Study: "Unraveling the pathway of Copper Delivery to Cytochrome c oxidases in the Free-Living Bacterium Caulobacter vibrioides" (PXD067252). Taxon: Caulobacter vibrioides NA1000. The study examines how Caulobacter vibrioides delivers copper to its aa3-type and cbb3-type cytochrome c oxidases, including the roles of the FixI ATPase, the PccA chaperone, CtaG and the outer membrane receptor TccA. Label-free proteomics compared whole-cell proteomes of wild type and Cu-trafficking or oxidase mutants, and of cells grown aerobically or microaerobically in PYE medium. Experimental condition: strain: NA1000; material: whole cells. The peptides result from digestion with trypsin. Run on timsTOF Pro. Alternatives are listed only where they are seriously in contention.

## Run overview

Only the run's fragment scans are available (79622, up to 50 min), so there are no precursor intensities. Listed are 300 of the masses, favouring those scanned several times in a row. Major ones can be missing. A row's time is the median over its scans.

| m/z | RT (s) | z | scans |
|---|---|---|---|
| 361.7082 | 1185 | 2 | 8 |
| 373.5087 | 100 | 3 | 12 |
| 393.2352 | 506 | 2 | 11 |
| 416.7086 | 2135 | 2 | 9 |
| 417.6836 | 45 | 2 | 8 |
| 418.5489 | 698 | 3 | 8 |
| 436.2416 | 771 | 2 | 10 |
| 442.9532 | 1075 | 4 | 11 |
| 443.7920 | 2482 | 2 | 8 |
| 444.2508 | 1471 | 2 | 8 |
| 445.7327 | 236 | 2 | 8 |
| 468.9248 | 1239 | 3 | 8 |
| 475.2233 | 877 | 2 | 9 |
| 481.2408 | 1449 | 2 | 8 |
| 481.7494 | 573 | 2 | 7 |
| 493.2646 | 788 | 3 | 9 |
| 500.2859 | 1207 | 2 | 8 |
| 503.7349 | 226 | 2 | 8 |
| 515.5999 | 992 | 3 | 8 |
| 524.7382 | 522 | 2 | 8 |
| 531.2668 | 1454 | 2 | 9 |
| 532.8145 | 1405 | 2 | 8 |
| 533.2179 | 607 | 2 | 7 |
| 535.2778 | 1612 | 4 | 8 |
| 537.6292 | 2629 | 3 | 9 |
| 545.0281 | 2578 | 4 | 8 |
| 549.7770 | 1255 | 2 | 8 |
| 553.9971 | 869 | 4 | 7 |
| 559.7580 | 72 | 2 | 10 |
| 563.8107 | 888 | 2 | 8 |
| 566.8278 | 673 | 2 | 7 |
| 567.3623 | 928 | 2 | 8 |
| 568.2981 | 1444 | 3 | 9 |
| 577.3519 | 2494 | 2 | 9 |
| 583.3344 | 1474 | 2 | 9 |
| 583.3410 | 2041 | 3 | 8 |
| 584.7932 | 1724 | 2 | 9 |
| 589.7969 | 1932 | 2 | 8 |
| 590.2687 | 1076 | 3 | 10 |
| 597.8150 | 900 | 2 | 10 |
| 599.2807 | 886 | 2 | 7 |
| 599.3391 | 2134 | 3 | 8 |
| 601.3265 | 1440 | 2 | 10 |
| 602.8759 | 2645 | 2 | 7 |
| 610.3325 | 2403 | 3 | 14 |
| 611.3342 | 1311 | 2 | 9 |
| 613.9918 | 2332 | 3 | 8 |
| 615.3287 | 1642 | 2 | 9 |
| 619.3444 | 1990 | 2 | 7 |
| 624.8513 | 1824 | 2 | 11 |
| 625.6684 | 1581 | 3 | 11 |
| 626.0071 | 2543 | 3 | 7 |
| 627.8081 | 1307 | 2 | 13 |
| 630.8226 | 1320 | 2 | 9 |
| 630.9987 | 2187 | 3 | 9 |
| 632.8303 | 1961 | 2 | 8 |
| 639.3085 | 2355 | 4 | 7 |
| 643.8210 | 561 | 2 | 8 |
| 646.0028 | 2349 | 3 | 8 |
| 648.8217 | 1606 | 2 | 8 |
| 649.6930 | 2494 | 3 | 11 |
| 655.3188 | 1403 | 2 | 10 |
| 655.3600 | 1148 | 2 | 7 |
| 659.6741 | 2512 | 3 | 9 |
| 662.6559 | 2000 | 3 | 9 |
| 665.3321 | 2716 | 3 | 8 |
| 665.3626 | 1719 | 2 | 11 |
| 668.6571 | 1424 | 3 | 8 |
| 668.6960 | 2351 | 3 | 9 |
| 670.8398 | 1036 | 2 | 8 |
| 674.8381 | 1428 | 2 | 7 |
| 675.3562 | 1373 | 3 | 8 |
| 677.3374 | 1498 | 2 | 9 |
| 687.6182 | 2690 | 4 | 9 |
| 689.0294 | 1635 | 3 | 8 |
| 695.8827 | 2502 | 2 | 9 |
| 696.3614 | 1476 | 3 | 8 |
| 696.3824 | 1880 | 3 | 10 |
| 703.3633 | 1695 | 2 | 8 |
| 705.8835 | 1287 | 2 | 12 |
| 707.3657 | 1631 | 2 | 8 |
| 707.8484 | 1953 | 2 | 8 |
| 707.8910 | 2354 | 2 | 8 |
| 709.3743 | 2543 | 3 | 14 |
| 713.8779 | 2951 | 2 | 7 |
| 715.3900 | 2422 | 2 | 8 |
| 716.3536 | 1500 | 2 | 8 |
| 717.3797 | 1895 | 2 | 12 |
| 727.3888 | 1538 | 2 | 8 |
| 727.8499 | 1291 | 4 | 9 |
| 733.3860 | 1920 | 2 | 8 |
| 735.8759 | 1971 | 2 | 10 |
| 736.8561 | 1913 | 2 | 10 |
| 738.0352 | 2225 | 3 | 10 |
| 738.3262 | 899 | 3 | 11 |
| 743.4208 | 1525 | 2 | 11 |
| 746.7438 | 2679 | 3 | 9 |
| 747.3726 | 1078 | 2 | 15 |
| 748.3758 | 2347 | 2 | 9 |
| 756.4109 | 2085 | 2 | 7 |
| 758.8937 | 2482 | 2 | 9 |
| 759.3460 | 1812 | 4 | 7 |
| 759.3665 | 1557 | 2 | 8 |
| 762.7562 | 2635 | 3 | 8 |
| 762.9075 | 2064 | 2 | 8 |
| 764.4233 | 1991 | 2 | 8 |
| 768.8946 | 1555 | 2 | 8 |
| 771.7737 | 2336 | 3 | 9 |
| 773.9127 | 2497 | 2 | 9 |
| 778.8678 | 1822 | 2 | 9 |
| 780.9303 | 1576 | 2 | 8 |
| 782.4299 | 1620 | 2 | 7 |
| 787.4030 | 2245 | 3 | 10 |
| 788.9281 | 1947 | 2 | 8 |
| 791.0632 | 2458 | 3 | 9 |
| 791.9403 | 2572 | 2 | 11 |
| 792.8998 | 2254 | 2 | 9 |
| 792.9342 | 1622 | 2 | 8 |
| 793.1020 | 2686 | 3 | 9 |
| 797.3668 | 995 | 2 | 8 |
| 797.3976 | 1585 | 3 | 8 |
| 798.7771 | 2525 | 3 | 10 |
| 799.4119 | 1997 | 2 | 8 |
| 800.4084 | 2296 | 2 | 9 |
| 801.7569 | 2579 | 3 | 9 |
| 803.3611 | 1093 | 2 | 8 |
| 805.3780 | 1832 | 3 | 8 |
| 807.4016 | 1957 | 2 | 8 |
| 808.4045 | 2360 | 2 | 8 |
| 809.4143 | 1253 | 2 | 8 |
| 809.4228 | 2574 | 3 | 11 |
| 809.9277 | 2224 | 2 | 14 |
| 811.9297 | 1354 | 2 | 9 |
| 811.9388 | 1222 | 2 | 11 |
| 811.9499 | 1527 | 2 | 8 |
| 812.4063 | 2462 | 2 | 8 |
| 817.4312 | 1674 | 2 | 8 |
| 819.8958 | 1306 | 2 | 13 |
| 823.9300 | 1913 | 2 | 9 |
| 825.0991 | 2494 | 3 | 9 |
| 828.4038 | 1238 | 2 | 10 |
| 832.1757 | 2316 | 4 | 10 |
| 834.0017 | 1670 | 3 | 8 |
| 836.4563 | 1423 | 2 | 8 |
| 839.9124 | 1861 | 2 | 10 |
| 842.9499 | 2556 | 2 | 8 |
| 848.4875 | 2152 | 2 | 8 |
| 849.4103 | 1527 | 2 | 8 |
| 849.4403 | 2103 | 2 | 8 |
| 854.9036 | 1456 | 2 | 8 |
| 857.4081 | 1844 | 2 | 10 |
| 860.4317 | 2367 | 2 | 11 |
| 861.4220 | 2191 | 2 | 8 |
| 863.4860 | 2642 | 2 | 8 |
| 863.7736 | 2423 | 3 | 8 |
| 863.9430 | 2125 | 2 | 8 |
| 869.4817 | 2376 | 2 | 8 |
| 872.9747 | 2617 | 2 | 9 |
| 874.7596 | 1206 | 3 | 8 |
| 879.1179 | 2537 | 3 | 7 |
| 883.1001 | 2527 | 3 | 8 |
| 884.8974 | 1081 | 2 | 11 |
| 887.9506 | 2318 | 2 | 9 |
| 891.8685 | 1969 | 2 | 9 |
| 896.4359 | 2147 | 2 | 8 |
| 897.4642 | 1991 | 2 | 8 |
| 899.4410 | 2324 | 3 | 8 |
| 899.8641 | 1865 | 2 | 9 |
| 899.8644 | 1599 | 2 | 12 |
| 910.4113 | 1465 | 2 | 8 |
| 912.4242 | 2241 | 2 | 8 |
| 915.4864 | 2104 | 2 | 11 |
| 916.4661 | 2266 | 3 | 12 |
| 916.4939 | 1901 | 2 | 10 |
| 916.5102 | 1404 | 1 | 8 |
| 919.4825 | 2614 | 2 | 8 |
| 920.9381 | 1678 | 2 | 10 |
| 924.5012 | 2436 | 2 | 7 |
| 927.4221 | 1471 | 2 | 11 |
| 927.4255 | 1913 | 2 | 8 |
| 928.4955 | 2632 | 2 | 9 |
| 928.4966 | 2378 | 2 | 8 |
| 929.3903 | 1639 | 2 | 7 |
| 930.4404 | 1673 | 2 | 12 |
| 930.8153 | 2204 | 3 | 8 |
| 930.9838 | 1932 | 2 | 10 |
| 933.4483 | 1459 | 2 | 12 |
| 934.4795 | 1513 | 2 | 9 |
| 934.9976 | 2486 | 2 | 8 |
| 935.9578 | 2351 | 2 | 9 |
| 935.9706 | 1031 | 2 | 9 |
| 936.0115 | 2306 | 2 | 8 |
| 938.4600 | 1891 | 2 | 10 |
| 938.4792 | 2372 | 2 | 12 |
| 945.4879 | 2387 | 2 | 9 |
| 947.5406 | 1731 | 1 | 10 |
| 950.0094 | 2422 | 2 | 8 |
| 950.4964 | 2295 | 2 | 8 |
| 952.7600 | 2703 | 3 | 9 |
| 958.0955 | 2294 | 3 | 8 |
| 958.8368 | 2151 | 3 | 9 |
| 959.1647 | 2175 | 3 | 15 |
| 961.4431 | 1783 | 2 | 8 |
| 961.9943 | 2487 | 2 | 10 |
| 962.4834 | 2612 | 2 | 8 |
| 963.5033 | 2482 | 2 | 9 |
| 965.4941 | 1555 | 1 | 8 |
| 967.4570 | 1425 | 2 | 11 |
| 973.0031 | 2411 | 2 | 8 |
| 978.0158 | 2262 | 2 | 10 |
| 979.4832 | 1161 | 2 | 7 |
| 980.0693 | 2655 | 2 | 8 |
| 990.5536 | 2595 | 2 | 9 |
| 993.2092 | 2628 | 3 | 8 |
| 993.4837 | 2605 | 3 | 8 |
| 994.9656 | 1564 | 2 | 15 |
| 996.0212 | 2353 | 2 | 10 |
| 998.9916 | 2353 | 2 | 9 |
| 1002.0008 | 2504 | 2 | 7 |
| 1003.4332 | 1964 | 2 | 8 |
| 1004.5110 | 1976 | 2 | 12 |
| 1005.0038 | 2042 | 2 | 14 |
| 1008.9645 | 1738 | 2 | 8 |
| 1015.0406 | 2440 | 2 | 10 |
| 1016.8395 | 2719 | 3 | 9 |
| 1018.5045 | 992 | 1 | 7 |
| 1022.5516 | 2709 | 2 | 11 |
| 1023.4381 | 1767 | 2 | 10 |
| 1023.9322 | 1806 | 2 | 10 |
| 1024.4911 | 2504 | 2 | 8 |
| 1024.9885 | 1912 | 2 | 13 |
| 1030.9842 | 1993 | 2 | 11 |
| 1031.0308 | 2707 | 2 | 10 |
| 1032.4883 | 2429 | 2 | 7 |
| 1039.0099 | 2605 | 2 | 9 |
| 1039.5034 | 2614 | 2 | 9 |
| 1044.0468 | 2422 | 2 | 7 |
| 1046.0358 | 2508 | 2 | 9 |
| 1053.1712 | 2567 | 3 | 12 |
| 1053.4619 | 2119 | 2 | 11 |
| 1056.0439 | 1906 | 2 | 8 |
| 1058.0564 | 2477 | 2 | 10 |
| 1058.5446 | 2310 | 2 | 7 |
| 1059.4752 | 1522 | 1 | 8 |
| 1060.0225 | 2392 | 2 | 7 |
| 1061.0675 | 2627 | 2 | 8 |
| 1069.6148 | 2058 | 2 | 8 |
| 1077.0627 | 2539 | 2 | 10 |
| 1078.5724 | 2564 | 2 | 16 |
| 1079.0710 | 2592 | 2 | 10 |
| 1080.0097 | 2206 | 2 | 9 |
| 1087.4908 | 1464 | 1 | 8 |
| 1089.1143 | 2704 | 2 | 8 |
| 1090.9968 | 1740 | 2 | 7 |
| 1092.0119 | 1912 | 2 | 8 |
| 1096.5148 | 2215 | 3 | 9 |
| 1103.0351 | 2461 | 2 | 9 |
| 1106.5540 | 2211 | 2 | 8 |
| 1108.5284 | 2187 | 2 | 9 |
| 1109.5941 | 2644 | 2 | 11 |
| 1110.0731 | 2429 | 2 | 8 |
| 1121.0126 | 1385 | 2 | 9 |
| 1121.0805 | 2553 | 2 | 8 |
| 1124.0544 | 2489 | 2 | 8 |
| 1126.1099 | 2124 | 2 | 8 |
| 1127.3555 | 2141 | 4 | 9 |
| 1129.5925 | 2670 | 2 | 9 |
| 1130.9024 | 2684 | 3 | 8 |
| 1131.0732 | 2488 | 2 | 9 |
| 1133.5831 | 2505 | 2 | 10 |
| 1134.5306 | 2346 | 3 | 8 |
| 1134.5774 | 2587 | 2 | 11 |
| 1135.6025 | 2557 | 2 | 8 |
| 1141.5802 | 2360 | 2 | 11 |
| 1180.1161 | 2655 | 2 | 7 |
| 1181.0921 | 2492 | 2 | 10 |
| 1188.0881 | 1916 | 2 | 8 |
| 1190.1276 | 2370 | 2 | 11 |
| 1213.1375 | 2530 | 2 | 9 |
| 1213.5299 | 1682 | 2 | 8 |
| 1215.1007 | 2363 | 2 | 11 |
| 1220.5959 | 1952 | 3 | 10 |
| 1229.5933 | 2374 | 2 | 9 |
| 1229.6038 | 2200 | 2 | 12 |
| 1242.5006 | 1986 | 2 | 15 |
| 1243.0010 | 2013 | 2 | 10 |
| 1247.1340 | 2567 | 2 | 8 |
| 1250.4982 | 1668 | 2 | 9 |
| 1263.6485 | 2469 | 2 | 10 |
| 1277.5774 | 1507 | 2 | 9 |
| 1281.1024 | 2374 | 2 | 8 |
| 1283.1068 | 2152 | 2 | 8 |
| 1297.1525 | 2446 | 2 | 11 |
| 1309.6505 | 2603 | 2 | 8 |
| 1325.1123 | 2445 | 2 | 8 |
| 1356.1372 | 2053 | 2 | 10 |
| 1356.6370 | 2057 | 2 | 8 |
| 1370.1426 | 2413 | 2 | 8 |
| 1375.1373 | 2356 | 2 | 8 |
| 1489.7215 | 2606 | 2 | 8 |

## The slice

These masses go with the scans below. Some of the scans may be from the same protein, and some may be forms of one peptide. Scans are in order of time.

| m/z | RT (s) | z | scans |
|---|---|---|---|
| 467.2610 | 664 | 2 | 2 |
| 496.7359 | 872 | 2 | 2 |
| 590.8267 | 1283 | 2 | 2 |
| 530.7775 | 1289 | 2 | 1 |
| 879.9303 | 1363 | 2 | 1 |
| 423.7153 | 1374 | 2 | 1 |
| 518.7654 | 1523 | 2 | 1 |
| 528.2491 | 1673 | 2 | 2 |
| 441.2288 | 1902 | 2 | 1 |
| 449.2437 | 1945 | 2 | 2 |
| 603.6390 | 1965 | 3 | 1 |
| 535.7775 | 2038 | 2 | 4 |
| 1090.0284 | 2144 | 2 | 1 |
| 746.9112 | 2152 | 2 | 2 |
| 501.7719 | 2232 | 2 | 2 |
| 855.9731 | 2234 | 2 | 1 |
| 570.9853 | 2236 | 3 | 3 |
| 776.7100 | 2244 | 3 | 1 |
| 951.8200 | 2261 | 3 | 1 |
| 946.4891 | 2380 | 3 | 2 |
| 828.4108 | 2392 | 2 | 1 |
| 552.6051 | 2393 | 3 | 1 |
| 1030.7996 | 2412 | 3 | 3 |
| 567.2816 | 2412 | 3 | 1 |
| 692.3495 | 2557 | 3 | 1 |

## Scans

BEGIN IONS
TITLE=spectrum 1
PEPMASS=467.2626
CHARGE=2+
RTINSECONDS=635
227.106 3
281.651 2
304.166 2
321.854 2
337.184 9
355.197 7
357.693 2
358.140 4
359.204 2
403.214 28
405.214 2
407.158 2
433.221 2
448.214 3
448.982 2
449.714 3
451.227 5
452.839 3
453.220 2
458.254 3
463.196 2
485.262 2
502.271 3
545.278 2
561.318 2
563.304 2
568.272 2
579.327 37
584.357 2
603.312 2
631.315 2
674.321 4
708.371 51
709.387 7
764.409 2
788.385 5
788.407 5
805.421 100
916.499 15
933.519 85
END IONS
Suggested sequence: KPEKFER
Posterior probability: 99%
Ions assigned:
- y4-17^2+, 281.651
- y2, 304.166
- b3-18, 337.184
- b3, 355.197
- y6^2+, 403.214
- int. EKF, 405.214
- y3-18, 433.221
- y3, 451.227
- prec-18^2+, 458.254
- y4-18, 561.318
- y4, 579.327
- y5, 708.371
- y6-17, 788.385
- y6, 805.421
- prec, 933.519

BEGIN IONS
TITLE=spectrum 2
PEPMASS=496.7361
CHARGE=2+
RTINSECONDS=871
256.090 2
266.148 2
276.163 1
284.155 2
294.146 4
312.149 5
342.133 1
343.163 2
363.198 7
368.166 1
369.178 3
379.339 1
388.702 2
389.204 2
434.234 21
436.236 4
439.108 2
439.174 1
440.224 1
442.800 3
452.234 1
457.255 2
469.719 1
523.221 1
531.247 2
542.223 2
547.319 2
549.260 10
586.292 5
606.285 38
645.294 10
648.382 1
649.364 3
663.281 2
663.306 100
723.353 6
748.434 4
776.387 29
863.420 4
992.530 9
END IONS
Suggested sequence: ESLGGDASTR
Posterior probability: 99%
Ions assigned:
- y2, 276.163
- int. LGGD, 343.163
- y3, 363.198
- b4-18, 369.178
- y4, 434.234
- y5-18, 531.247
- y5, 549.260
- y6, 606.285
- y7-18, 645.294
- y7, 663.306
- y8, 776.387
- y9, 863.420

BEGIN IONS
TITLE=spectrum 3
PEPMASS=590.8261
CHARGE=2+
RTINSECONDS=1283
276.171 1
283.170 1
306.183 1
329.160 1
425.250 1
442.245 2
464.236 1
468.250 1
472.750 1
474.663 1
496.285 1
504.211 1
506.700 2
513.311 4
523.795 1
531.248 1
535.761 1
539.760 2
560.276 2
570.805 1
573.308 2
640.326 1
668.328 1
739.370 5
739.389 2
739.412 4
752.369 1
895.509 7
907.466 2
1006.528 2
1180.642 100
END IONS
Suggested sequence: GLDRPEAPAVR
Posterior probability: 99%
Ions assigned:
- y4-17, 425.250
- b4, 442.245
- y5-17, 496.285
- y5, 513.311
- b6, 668.328
- b7, 739.370
- y7, 739.412
- y8, 895.509
- b9, 907.466
- b10, 1006.528
- prec, 1180.642

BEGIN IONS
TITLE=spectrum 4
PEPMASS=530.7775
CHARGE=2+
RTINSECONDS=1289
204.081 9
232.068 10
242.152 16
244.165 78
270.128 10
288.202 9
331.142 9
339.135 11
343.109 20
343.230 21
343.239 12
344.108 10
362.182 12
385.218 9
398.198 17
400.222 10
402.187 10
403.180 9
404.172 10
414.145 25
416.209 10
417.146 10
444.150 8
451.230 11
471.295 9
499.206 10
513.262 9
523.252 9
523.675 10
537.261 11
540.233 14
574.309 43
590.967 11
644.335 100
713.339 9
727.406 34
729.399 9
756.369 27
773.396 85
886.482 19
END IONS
Suggested sequence: SSLQAC[Carbamidomethyl]AVPK
Posterior probability: 99%
Ions assigned:
- y2, 244.165
- int. C[Carbamidomethyl]AV, 331.142
- y3, 343.230
- b4-18, 398.198
- int. SLQA, 400.222
- b4, 416.209
- y5, 574.309
- y7-17, 756.369
- y7, 773.396
- y8, 886.482

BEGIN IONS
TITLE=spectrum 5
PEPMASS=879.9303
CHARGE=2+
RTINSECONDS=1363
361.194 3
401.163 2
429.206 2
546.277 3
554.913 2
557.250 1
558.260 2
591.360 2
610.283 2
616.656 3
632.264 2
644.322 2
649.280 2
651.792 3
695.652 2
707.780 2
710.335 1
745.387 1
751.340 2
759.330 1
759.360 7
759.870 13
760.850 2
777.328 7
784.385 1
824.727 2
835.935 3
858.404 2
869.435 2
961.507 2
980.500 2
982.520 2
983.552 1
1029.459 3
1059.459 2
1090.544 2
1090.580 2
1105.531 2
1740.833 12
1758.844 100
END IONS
Suggested sequence: AGIPESDKAIQC[Carbamidomethyl]EANR
Posterior probability: 90%
Ions assigned:
- y5, 649.280
- y6-18, 759.330
- y13^2+, 759.360
- y6, 777.328
- b9, 869.435
- b10, 982.520
- prec, 1758.844

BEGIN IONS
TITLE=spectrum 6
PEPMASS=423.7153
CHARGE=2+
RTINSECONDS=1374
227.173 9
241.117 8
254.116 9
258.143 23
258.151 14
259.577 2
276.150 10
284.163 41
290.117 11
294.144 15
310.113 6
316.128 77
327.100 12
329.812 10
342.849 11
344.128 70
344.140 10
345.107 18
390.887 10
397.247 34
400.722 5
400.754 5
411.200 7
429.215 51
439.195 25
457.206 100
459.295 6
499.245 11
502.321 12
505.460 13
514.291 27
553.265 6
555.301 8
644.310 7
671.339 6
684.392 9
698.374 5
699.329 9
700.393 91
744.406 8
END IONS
Suggested sequence: no confident match

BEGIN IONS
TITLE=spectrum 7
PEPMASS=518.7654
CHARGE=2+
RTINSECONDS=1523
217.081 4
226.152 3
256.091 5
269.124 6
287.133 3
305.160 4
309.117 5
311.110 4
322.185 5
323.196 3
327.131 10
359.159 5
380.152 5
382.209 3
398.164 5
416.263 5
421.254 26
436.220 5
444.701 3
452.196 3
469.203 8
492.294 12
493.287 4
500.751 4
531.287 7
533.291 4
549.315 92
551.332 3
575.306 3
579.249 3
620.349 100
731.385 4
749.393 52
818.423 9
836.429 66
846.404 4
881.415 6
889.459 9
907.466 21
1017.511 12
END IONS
Suggested sequence: unassigned
A peptide near this m/z would explain some peaks: GAASEAGAVFR/2 at m/z 518.26, with b4 287.133, y2 322.185, y3 421.254, y4 492.294, y5 549.315, y6 620.349, y7 749.393, y8 836.429, y9 907.466

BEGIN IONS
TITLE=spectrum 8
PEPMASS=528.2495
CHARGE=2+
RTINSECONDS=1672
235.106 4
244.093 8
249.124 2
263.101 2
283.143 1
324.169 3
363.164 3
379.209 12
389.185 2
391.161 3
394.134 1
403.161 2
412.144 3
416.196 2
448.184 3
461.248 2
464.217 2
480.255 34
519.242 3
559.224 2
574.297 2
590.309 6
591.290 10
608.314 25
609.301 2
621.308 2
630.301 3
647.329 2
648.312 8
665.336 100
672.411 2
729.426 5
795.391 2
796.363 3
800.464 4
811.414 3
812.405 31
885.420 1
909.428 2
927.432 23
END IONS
Suggested sequence: GADFGQTFGR
Posterior probability: 99%
Ions assigned:
- int. DF-28, 235.106
- b3, 244.093
- int. TF, 249.124
- int. DF, 263.101
- y6-18^2+, 324.169
- a4, 363.164
- y3, 379.209
- b4, 391.161
- b5, 448.184
- y8^2+, 464.217
- y4, 480.255
- prec-18^2+, 519.242
- y5-18, 590.309
- y5-17, 591.290
- y5, 608.314
- y6-18, 647.329
- y6-17, 648.312
- y6, 665.336
- y7, 812.405
- y8-18, 909.428
- y8, 927.432

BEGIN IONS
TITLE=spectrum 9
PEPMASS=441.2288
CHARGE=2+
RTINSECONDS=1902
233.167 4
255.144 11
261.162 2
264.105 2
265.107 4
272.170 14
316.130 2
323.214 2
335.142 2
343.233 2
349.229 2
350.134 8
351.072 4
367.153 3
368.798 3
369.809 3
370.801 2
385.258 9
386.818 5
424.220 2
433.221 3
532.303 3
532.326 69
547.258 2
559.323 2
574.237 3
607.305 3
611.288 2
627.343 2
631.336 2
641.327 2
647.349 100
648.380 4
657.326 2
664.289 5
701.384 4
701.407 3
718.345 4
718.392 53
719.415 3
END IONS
Suggested sequence: YADFIPR
Posterior probability: 99%
Ions assigned:
- int. FI-28, 233.167
- y2-17, 255.144
- int. FI, 261.162
- y2, 272.170
- b3, 350.134
- y3, 385.258
- y4, 532.326
- y5, 647.349
- y6, 718.392

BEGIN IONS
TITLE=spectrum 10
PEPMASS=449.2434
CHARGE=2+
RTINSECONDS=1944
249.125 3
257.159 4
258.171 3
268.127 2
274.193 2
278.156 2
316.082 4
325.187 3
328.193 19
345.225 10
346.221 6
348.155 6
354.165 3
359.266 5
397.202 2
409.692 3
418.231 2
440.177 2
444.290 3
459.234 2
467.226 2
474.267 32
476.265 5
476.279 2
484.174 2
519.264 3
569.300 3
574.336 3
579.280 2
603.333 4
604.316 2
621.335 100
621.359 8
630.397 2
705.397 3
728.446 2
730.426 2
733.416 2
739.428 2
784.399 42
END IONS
Suggested sequence: LYFEAVR
Posterior probability: 99%
Ions assigned:
- y2-17, 257.159
- y3, 345.225
- int. FEA, 348.155
- y4, 474.267
- y5-17, 604.316
- y5, 621.335
- y6, 784.399

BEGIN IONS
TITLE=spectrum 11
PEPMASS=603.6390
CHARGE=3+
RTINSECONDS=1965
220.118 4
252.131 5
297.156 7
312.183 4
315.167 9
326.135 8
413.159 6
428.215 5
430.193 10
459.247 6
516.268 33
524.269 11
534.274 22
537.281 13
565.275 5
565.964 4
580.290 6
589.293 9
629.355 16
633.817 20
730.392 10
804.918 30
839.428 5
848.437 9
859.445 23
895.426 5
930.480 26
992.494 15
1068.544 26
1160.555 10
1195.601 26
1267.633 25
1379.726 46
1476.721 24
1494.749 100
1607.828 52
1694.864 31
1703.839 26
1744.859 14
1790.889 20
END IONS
Suggested sequence: NSIDLAQHAETLGFHR
Posterior probability: 99%
Ions assigned:
- b3-18, 297.156
- y2, 312.183
- b3, 315.167
- int. DLAQ, 428.215
- b4, 430.193
- y3, 459.247
- y4, 516.268
- y9^2+, 534.274
- y10-18^2+, 589.293
- y5, 629.355
- y11^2+, 633.817
- y6, 730.392
- y15-17^2+, 839.428
- y7, 859.445
- y8, 930.480
- y10, 1195.601
- y12, 1379.726
- y13-18, 1476.721
- y13, 1494.749
- y14, 1607.828
- y15, 1694.864

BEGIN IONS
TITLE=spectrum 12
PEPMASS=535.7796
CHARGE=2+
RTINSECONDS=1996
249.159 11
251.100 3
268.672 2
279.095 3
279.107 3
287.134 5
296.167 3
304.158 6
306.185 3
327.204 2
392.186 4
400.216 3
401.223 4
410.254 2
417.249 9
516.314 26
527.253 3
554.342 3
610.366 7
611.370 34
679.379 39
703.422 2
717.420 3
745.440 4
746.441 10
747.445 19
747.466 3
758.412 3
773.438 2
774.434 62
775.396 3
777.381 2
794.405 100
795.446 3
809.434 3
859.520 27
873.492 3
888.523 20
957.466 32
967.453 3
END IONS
Suggested sequence: LYDYVLER
Posterior probability: 99%
Ions assigned:
- a2, 249.159
- y2-17, 287.134
- y2, 304.158
- b3, 392.186
- y3-17, 400.216
- y3, 417.249
- y4, 516.314
- y5, 679.379
- y6-17, 777.381
- y6, 794.405
- y7, 957.466

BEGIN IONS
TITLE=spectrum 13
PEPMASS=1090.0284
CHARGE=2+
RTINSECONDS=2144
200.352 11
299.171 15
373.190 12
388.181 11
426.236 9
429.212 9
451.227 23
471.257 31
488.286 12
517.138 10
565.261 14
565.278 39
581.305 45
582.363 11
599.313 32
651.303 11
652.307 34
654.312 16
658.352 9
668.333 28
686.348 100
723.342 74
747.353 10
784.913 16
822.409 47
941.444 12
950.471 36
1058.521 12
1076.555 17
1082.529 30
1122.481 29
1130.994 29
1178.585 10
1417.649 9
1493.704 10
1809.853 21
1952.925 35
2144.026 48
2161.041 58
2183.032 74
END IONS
Suggested sequence: GAVAATQSPAM[Oxidation]DIQVASNFER
Posterior probability: 99%
Ions assigned:
- b4, 299.171
- int. ATQS, 388.181
- y3, 451.227
- b6, 471.257
- y4, 565.278
- b7-18, 581.305
- b7, 599.313
- y5, 652.307
- y11-18^2+, 654.312
- a8, 658.352
- b8-18, 668.333
- b8, 686.348
- y6, 723.342
- y13^2+, 747.353
- y7, 822.409
- y8, 950.471
- y10, 1178.585
- y13, 1493.704
- y16, 1809.853

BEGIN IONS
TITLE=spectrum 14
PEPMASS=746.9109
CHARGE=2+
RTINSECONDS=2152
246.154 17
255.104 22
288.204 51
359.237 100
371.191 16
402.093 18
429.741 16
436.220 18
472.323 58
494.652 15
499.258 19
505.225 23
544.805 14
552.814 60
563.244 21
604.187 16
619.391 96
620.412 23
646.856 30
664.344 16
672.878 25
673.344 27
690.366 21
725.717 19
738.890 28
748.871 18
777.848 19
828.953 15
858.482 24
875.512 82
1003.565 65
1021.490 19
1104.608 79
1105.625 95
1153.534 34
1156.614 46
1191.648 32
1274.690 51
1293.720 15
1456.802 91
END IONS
Suggested sequence: LSTSTQQQFLALR
Posterior probability: 99%
Ions assigned:
- y2, 288.204
- y3, 359.237
- b4-18, 371.191
- y7-17^2+, 429.741
- y4, 472.323
- y9^2+, 552.814
- y5, 619.391
- y11^2+, 646.856
- y12^2+, 690.366
- y7-17, 858.482
- y7, 875.512
- y8, 1003.565
- b9, 1021.490
- y9, 1104.608
- y10, 1191.648
- y11-18, 1274.690

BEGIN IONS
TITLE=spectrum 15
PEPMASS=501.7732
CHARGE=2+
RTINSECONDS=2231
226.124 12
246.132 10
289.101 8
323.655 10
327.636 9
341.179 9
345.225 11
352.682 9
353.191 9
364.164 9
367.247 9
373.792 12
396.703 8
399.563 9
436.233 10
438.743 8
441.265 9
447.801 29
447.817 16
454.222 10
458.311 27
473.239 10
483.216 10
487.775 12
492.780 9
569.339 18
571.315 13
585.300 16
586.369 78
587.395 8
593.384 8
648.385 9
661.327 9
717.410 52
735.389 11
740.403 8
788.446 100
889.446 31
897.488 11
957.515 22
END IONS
Suggested sequence: DVAMQLLGR
Posterior probability: 99%
Ions assigned:
- y3, 345.225
- y4, 458.311
- y5-17, 569.339
- y5, 586.369
- y6, 717.410
- y7, 788.446

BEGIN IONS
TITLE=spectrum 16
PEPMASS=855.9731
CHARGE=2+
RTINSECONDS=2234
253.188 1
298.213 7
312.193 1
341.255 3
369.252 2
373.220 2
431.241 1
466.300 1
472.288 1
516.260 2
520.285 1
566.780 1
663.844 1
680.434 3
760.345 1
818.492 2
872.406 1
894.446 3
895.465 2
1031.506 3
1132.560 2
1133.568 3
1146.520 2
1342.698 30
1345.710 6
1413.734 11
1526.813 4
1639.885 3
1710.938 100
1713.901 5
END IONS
Suggested sequence: ALLAPITHGYMAVTPR
Posterior probability: 99%
Ions assigned:
- b3, 298.213
- int. PIT, 312.193
- a4, 341.255
- b4, 369.252
- y3, 373.220
- b5, 466.300
- y4, 472.288
- y9^2+, 516.260
- y10^2+, 566.780
- b7, 680.434
- y8, 894.446
- y9, 1031.506
- y10, 1132.560
- y10 iso1, 1133.568
- y12, 1342.698
- y13, 1413.734
- y14, 1526.813
- y15, 1639.885
- prec, 1710.938

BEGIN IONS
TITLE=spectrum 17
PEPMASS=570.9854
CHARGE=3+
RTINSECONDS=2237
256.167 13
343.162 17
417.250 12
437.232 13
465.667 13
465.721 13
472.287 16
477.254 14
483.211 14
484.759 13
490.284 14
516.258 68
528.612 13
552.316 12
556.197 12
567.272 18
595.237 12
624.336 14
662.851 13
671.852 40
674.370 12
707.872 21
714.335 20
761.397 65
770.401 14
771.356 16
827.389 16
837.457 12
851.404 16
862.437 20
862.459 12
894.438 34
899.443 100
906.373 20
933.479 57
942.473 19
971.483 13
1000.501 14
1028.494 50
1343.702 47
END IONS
Same neutral mass as scan 16, at another charge and at about the same time. Recurring here: that scan's y4, y8 and y9^2+.
Suggested sequence: ALLAPITHGYMAVTPR
Posterior probability: 90%
Ions assigned:
- y4, 472.287
- y9^2+, 516.258
- y12-18^2+, 662.851
- y12^2+, 671.852
- y6, 674.370
- y8, 894.438

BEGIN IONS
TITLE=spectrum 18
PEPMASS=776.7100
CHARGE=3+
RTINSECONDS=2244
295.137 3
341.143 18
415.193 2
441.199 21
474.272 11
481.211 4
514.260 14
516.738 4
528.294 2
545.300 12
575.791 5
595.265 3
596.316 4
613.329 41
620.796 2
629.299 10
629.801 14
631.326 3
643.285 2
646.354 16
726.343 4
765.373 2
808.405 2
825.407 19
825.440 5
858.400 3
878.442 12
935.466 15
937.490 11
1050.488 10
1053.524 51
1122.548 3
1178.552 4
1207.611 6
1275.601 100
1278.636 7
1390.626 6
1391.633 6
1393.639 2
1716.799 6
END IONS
Suggested sequence: ERLDVPDLDPGADGTMTAGEIR
Posterior probability: 99%
Ions assigned:
- int. DPGA, 341.143
- int. PDLD, 441.199
- y4, 474.272
- b4, 514.260
- y10-18^2+, 516.738
- y5, 545.300
- b10^2+, 575.791
- b5, 613.329
- y13-18^2+, 629.299
- y13-17^2+, 629.801
- y6, 646.354
- b7, 825.407
- y17^2+, 858.400
- y8, 878.442
- y9, 935.466
- y10, 1050.488
- b9, 1053.524
- y12, 1178.552
- b11, 1207.611
- y13, 1275.601
- b12, 1278.636
- y14, 1390.626
- y14 iso1, 1391.633

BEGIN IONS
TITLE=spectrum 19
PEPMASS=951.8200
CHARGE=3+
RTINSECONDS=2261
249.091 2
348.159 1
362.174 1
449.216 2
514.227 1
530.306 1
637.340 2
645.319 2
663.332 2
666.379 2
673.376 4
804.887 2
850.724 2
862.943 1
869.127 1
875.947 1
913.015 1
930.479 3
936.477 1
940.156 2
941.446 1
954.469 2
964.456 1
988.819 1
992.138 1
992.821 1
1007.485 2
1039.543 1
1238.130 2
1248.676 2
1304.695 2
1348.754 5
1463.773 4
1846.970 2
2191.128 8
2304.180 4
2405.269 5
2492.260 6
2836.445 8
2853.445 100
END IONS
Suggested sequence: TM[Oxidation]LSTLNETGEVVDPHTAVGLAAAQGVR
Posterior probability: 90%
Ions assigned:
- b2, 249.091
- b3, 362.174
- y5, 530.306
- b6-18, 645.319
- b6, 663.332
- y26^3+, 869.127
- b9, 1007.485
- y25-17^2+, 1238.130
- y19, 1846.970
- y22, 2191.128
- y23, 2304.180
- y24, 2405.269
- y25, 2492.260
- prec, 2853.445

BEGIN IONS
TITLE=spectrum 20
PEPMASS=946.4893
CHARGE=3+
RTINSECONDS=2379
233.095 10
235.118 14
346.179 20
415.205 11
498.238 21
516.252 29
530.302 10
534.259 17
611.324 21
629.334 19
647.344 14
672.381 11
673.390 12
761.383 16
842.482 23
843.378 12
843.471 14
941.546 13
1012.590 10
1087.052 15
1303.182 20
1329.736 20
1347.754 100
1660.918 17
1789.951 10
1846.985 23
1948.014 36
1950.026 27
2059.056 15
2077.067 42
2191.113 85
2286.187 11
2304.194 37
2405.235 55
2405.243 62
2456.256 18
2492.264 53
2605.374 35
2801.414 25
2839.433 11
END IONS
Relative to scan 19, the neutral mass is about 15.99 Da lighter. The peaks in common include that scan's y5, y19, y22, y23, y24 and y25. Moved by the same mass: that scan's b2 to 233.095, b3 to 346.179, b6 to 647.344.
Suggested sequence: TMLSTLNETGEVVDPHTAVGLAAAQGVR
Posterior probability: 99%
Ions assigned:
- b2, 233.095
- int. PH, 235.118
- b3, 346.179
- b4-18, 415.205
- b5-18, 516.252
- y5, 530.302
- b5, 534.259
- b6-18, 629.334
- b6, 647.344
- y7, 672.381
- b7, 761.383
- y9, 842.482
- y10, 941.546
- y11, 1012.590
- y22-18^2+, 1087.052
- y26^2+, 1303.182
- y14-18, 1329.736
- y14, 1347.754
- y17, 1660.918
- y18, 1789.951
- y19, 1846.985
- y20, 1948.014
- y21-18, 2059.056
- y21, 2077.067
- y22, 2191.113
- y23-18, 2286.187
- y23, 2304.194
- y24, 2405.243
- y25, 2492.264
- y26, 2605.374

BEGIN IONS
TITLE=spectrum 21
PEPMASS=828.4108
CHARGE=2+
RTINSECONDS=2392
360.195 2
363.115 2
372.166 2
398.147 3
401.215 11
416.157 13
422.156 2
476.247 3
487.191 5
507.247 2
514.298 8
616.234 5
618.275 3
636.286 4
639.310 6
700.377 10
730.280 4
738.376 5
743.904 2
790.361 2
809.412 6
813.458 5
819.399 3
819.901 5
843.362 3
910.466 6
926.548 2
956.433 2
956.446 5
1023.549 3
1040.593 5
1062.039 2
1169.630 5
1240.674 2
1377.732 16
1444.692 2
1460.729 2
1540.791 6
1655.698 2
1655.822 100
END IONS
Suggested sequence: DYHAENLIWLPER
Posterior probability: 99%
Ions assigned:
- int. YHA, 372.166
- b3-18, 398.147
- y3, 401.215
- b3, 416.157
- b4, 487.191
- y4, 514.298
- b5, 616.234
- y5, 700.377
- b6, 730.280
- y6, 813.458
- prec-17^2+, 819.901
- b7, 843.362
- y7, 926.548
- b8, 956.446
- y8, 1040.593
- y9, 1169.630
- y10, 1240.674
- y11, 1377.732
- y12, 1540.791
- prec, 1655.822

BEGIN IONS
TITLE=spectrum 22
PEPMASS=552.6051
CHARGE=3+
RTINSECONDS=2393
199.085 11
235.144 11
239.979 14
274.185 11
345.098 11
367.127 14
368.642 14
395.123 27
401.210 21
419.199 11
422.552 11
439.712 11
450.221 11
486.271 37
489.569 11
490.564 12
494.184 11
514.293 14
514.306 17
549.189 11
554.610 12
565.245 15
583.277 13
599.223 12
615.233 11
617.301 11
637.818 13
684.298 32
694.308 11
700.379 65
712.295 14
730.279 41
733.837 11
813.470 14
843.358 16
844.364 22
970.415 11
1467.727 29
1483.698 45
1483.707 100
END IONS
Same neutral mass as scan 21, at another charge and at about the same time. Recurring here: scan 21's b6, b7, y3, y4, y5 and y6.
Suggested sequence: DYHAENLIWLPER
Posterior probability: 90%
Ions assigned:
- y3, 401.210
- y4, 514.293
- y5, 700.379
- b6, 730.279
- y6, 813.470
- b7, 843.358

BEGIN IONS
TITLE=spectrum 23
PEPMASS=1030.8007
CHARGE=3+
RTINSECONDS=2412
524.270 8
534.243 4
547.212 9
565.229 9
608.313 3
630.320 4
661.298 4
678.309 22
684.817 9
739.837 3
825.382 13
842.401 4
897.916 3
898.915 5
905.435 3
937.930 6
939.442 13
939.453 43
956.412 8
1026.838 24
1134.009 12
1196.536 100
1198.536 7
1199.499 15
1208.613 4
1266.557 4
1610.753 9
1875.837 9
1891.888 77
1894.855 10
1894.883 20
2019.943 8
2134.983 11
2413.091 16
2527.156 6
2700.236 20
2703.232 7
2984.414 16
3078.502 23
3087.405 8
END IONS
Suggested sequence: GEQSYIFMDQPPSLETAPC[Carbamidomethyl]PPDASPAER
Posterior probability: 90%
Ions assigned:
- int. PPSLE, 524.270
- b5-18, 547.212
- b5, 565.229
- y6, 630.320
- b6, 678.309
- y13^2+, 684.817
- b7, 825.382
- y8, 842.401
- y17^2+, 897.916
- y18-17^2+, 937.930
- y9, 939.453
- b8, 956.412
- y11, 1196.536
- y22-17^2+, 1198.536
- b10, 1199.499
- y15, 1610.753
- y18, 1891.888
- b17, 1894.855
- y19, 2019.943
- y20, 2134.983
- y22, 2413.091

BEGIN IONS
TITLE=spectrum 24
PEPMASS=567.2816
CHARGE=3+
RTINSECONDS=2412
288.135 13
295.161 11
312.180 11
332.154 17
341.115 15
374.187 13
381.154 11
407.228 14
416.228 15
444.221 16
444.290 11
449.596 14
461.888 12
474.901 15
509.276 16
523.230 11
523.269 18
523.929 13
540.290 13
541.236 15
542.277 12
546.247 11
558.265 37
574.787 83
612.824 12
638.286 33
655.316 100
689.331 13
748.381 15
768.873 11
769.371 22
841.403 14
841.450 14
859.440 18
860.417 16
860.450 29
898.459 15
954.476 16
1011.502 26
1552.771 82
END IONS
Suggested sequence: FGFTVHGLWPNGPDR
Posterior probability: 99%
Ions assigned:
- y4, 444.221
- b9^2+, 523.269
- y5-17, 541.236
- y5, 558.265
- y10^2+, 574.787
- y6-17, 638.286
- y6, 655.316
- b6, 689.331
- y13^2+, 748.381
- y7, 841.403
- b8-18, 841.450
- b8, 859.440
- y8, 954.476
- y9, 1011.502
- y14, 1552.771

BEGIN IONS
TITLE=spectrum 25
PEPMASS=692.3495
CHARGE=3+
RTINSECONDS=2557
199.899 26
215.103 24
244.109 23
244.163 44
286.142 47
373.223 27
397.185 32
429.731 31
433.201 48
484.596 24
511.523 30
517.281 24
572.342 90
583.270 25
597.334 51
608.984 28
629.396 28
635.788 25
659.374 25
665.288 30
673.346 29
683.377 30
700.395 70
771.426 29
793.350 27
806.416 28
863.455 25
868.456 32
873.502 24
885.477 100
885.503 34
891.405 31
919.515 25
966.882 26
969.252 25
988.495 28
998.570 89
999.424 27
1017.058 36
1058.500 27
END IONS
Suggested sequence: VDAFVAC[Carbamidomethyl]AGWLNAQGLSAPK
Posterior probability: 99%
Ions assigned:
- b2, 215.103
- int. GW, 244.109
- y2, 244.163
- b3, 286.142
- b4, 433.201
- y6, 572.342
- y7-17, 683.377
- y7, 700.395
- y8, 771.426
- y9-17, 868.456
- y9, 885.477
- b9, 891.405
- y19^2+, 988.495
- y10, 998.570

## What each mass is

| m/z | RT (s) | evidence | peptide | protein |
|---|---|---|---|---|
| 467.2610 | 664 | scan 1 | KPEKFER | Threonine synthase (A0A0H3CCG0) |
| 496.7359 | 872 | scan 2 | ESLGGDASTR | amgK |
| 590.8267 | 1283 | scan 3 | GLDRPEAPAVR | Probable branched-chain-amino-acid aminotransferase (A0A0H3CDT0) |
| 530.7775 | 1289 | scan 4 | SSLQAC[Carbamidomethyl]AVPK | Ribonuclease T2 (A0A0H3C3L9) |
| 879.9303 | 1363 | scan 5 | AGIPESDKAIQC[Carbamidomethyl]EANR | Ribonuclease T2 (A0A0H3C3L9) |
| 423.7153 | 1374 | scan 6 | not assigned | - |
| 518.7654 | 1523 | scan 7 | not assigned | - |
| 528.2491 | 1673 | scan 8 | GADFGQTFGR | Outer membrane lipoprotein (A0A0H3CCK7) |
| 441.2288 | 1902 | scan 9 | YADFIPR | amgK |
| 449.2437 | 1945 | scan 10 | LYFEAVR | Threonine synthase (A0A0H3CCG0) |
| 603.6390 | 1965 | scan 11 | NSIDLAQHAETLGFHR | Luciferase-like monooxygenase (A0A0H3C8T7) |
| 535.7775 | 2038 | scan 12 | LYDYVLER | Threonine synthase (A0A0H3CCG0) |
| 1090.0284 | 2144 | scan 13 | GAVAATQSPAM[Oxidation]DIQVASNFER | Threonine synthase (A0A0H3CCG0) |
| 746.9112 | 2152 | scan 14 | LSTSTQQQFLALR | Luciferase-like monooxygenase (A0A0H3C8T7) |
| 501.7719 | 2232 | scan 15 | DVAMQLLGR | Threonine synthase (A0A0H3CCG0) |
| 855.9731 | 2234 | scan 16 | ALLAPITHGYMAVTPR | Outer membrane lipoprotein (A0A0H3CCK7) |
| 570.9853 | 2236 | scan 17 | ALLAPITHGYMAVTPR | Outer membrane lipoprotein (A0A0H3CCK7) |
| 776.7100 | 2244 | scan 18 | ERLDVPDLDPGADGTMTAGEIR | Ribonuclease T2 (A0A0H3C3L9) |
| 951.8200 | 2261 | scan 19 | TM[Oxidation]LSTLNETGEVVDPHTAVGLAAAQGVR | Threonine synthase (A0A0H3CCG0) |
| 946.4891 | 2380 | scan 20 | TMLSTLNETGEVVDPHTAVGLAAAQGVR | Threonine synthase (A0A0H3CCG0) |
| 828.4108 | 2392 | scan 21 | DYHAENLIWLPER | amgK |
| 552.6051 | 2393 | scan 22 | DYHAENLIWLPER | amgK |
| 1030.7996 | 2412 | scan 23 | GEQSYIFMDQPPSLETAPC[Carbamidomethyl]PPDASPAER | amgK |
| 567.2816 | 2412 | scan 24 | FGFTVHGLWPNGPDR | Ribonuclease T2 (A0A0H3C3L9) |
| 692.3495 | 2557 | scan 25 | VDAFVAC[Carbamidomethyl]AGWLNAQGLSAPK | amgK |

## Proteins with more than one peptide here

- Scans 1, 10, 12, 13, 15, 19 and 20: 6 peptides of Threonine synthase (CCNA_03510, A0A0H3CCG0). These scans cover residues 113-129, 298-325, 371-398 and 440-446 of its 465 residues.
- Scans 2, 9, 21, 22, 23 and 25: 5 peptides of N-acetylmuramate/N-acetylglucosamine kinase (amgK, Q9A2M2). These scans cover residues 26-35, 43-70, 86-105, 225-237 and 326-332 of its 363 residues.
- Scans 4, 5, 18 and 24: 4 peptides of Ribonuclease T2 (CCNA_00030, A0A0H3C3L9). These scans cover residues 27-36, 73-103 and 160-181 of its 244 residues.
- Scans 8, 16 and 17: 2 peptides of Outer membrane lipoprotein (CCNA_03806, A0A0H3CCK7). These scans cover residues 81-96 and 158-167 of its 286 residues.
- Scans 11 and 14: 2 peptides of Luciferase-like monooxygenase (CCNA_02034, A0A0H3C8T7). These scans cover residues 35-50 and 244-256 of its 337 residues.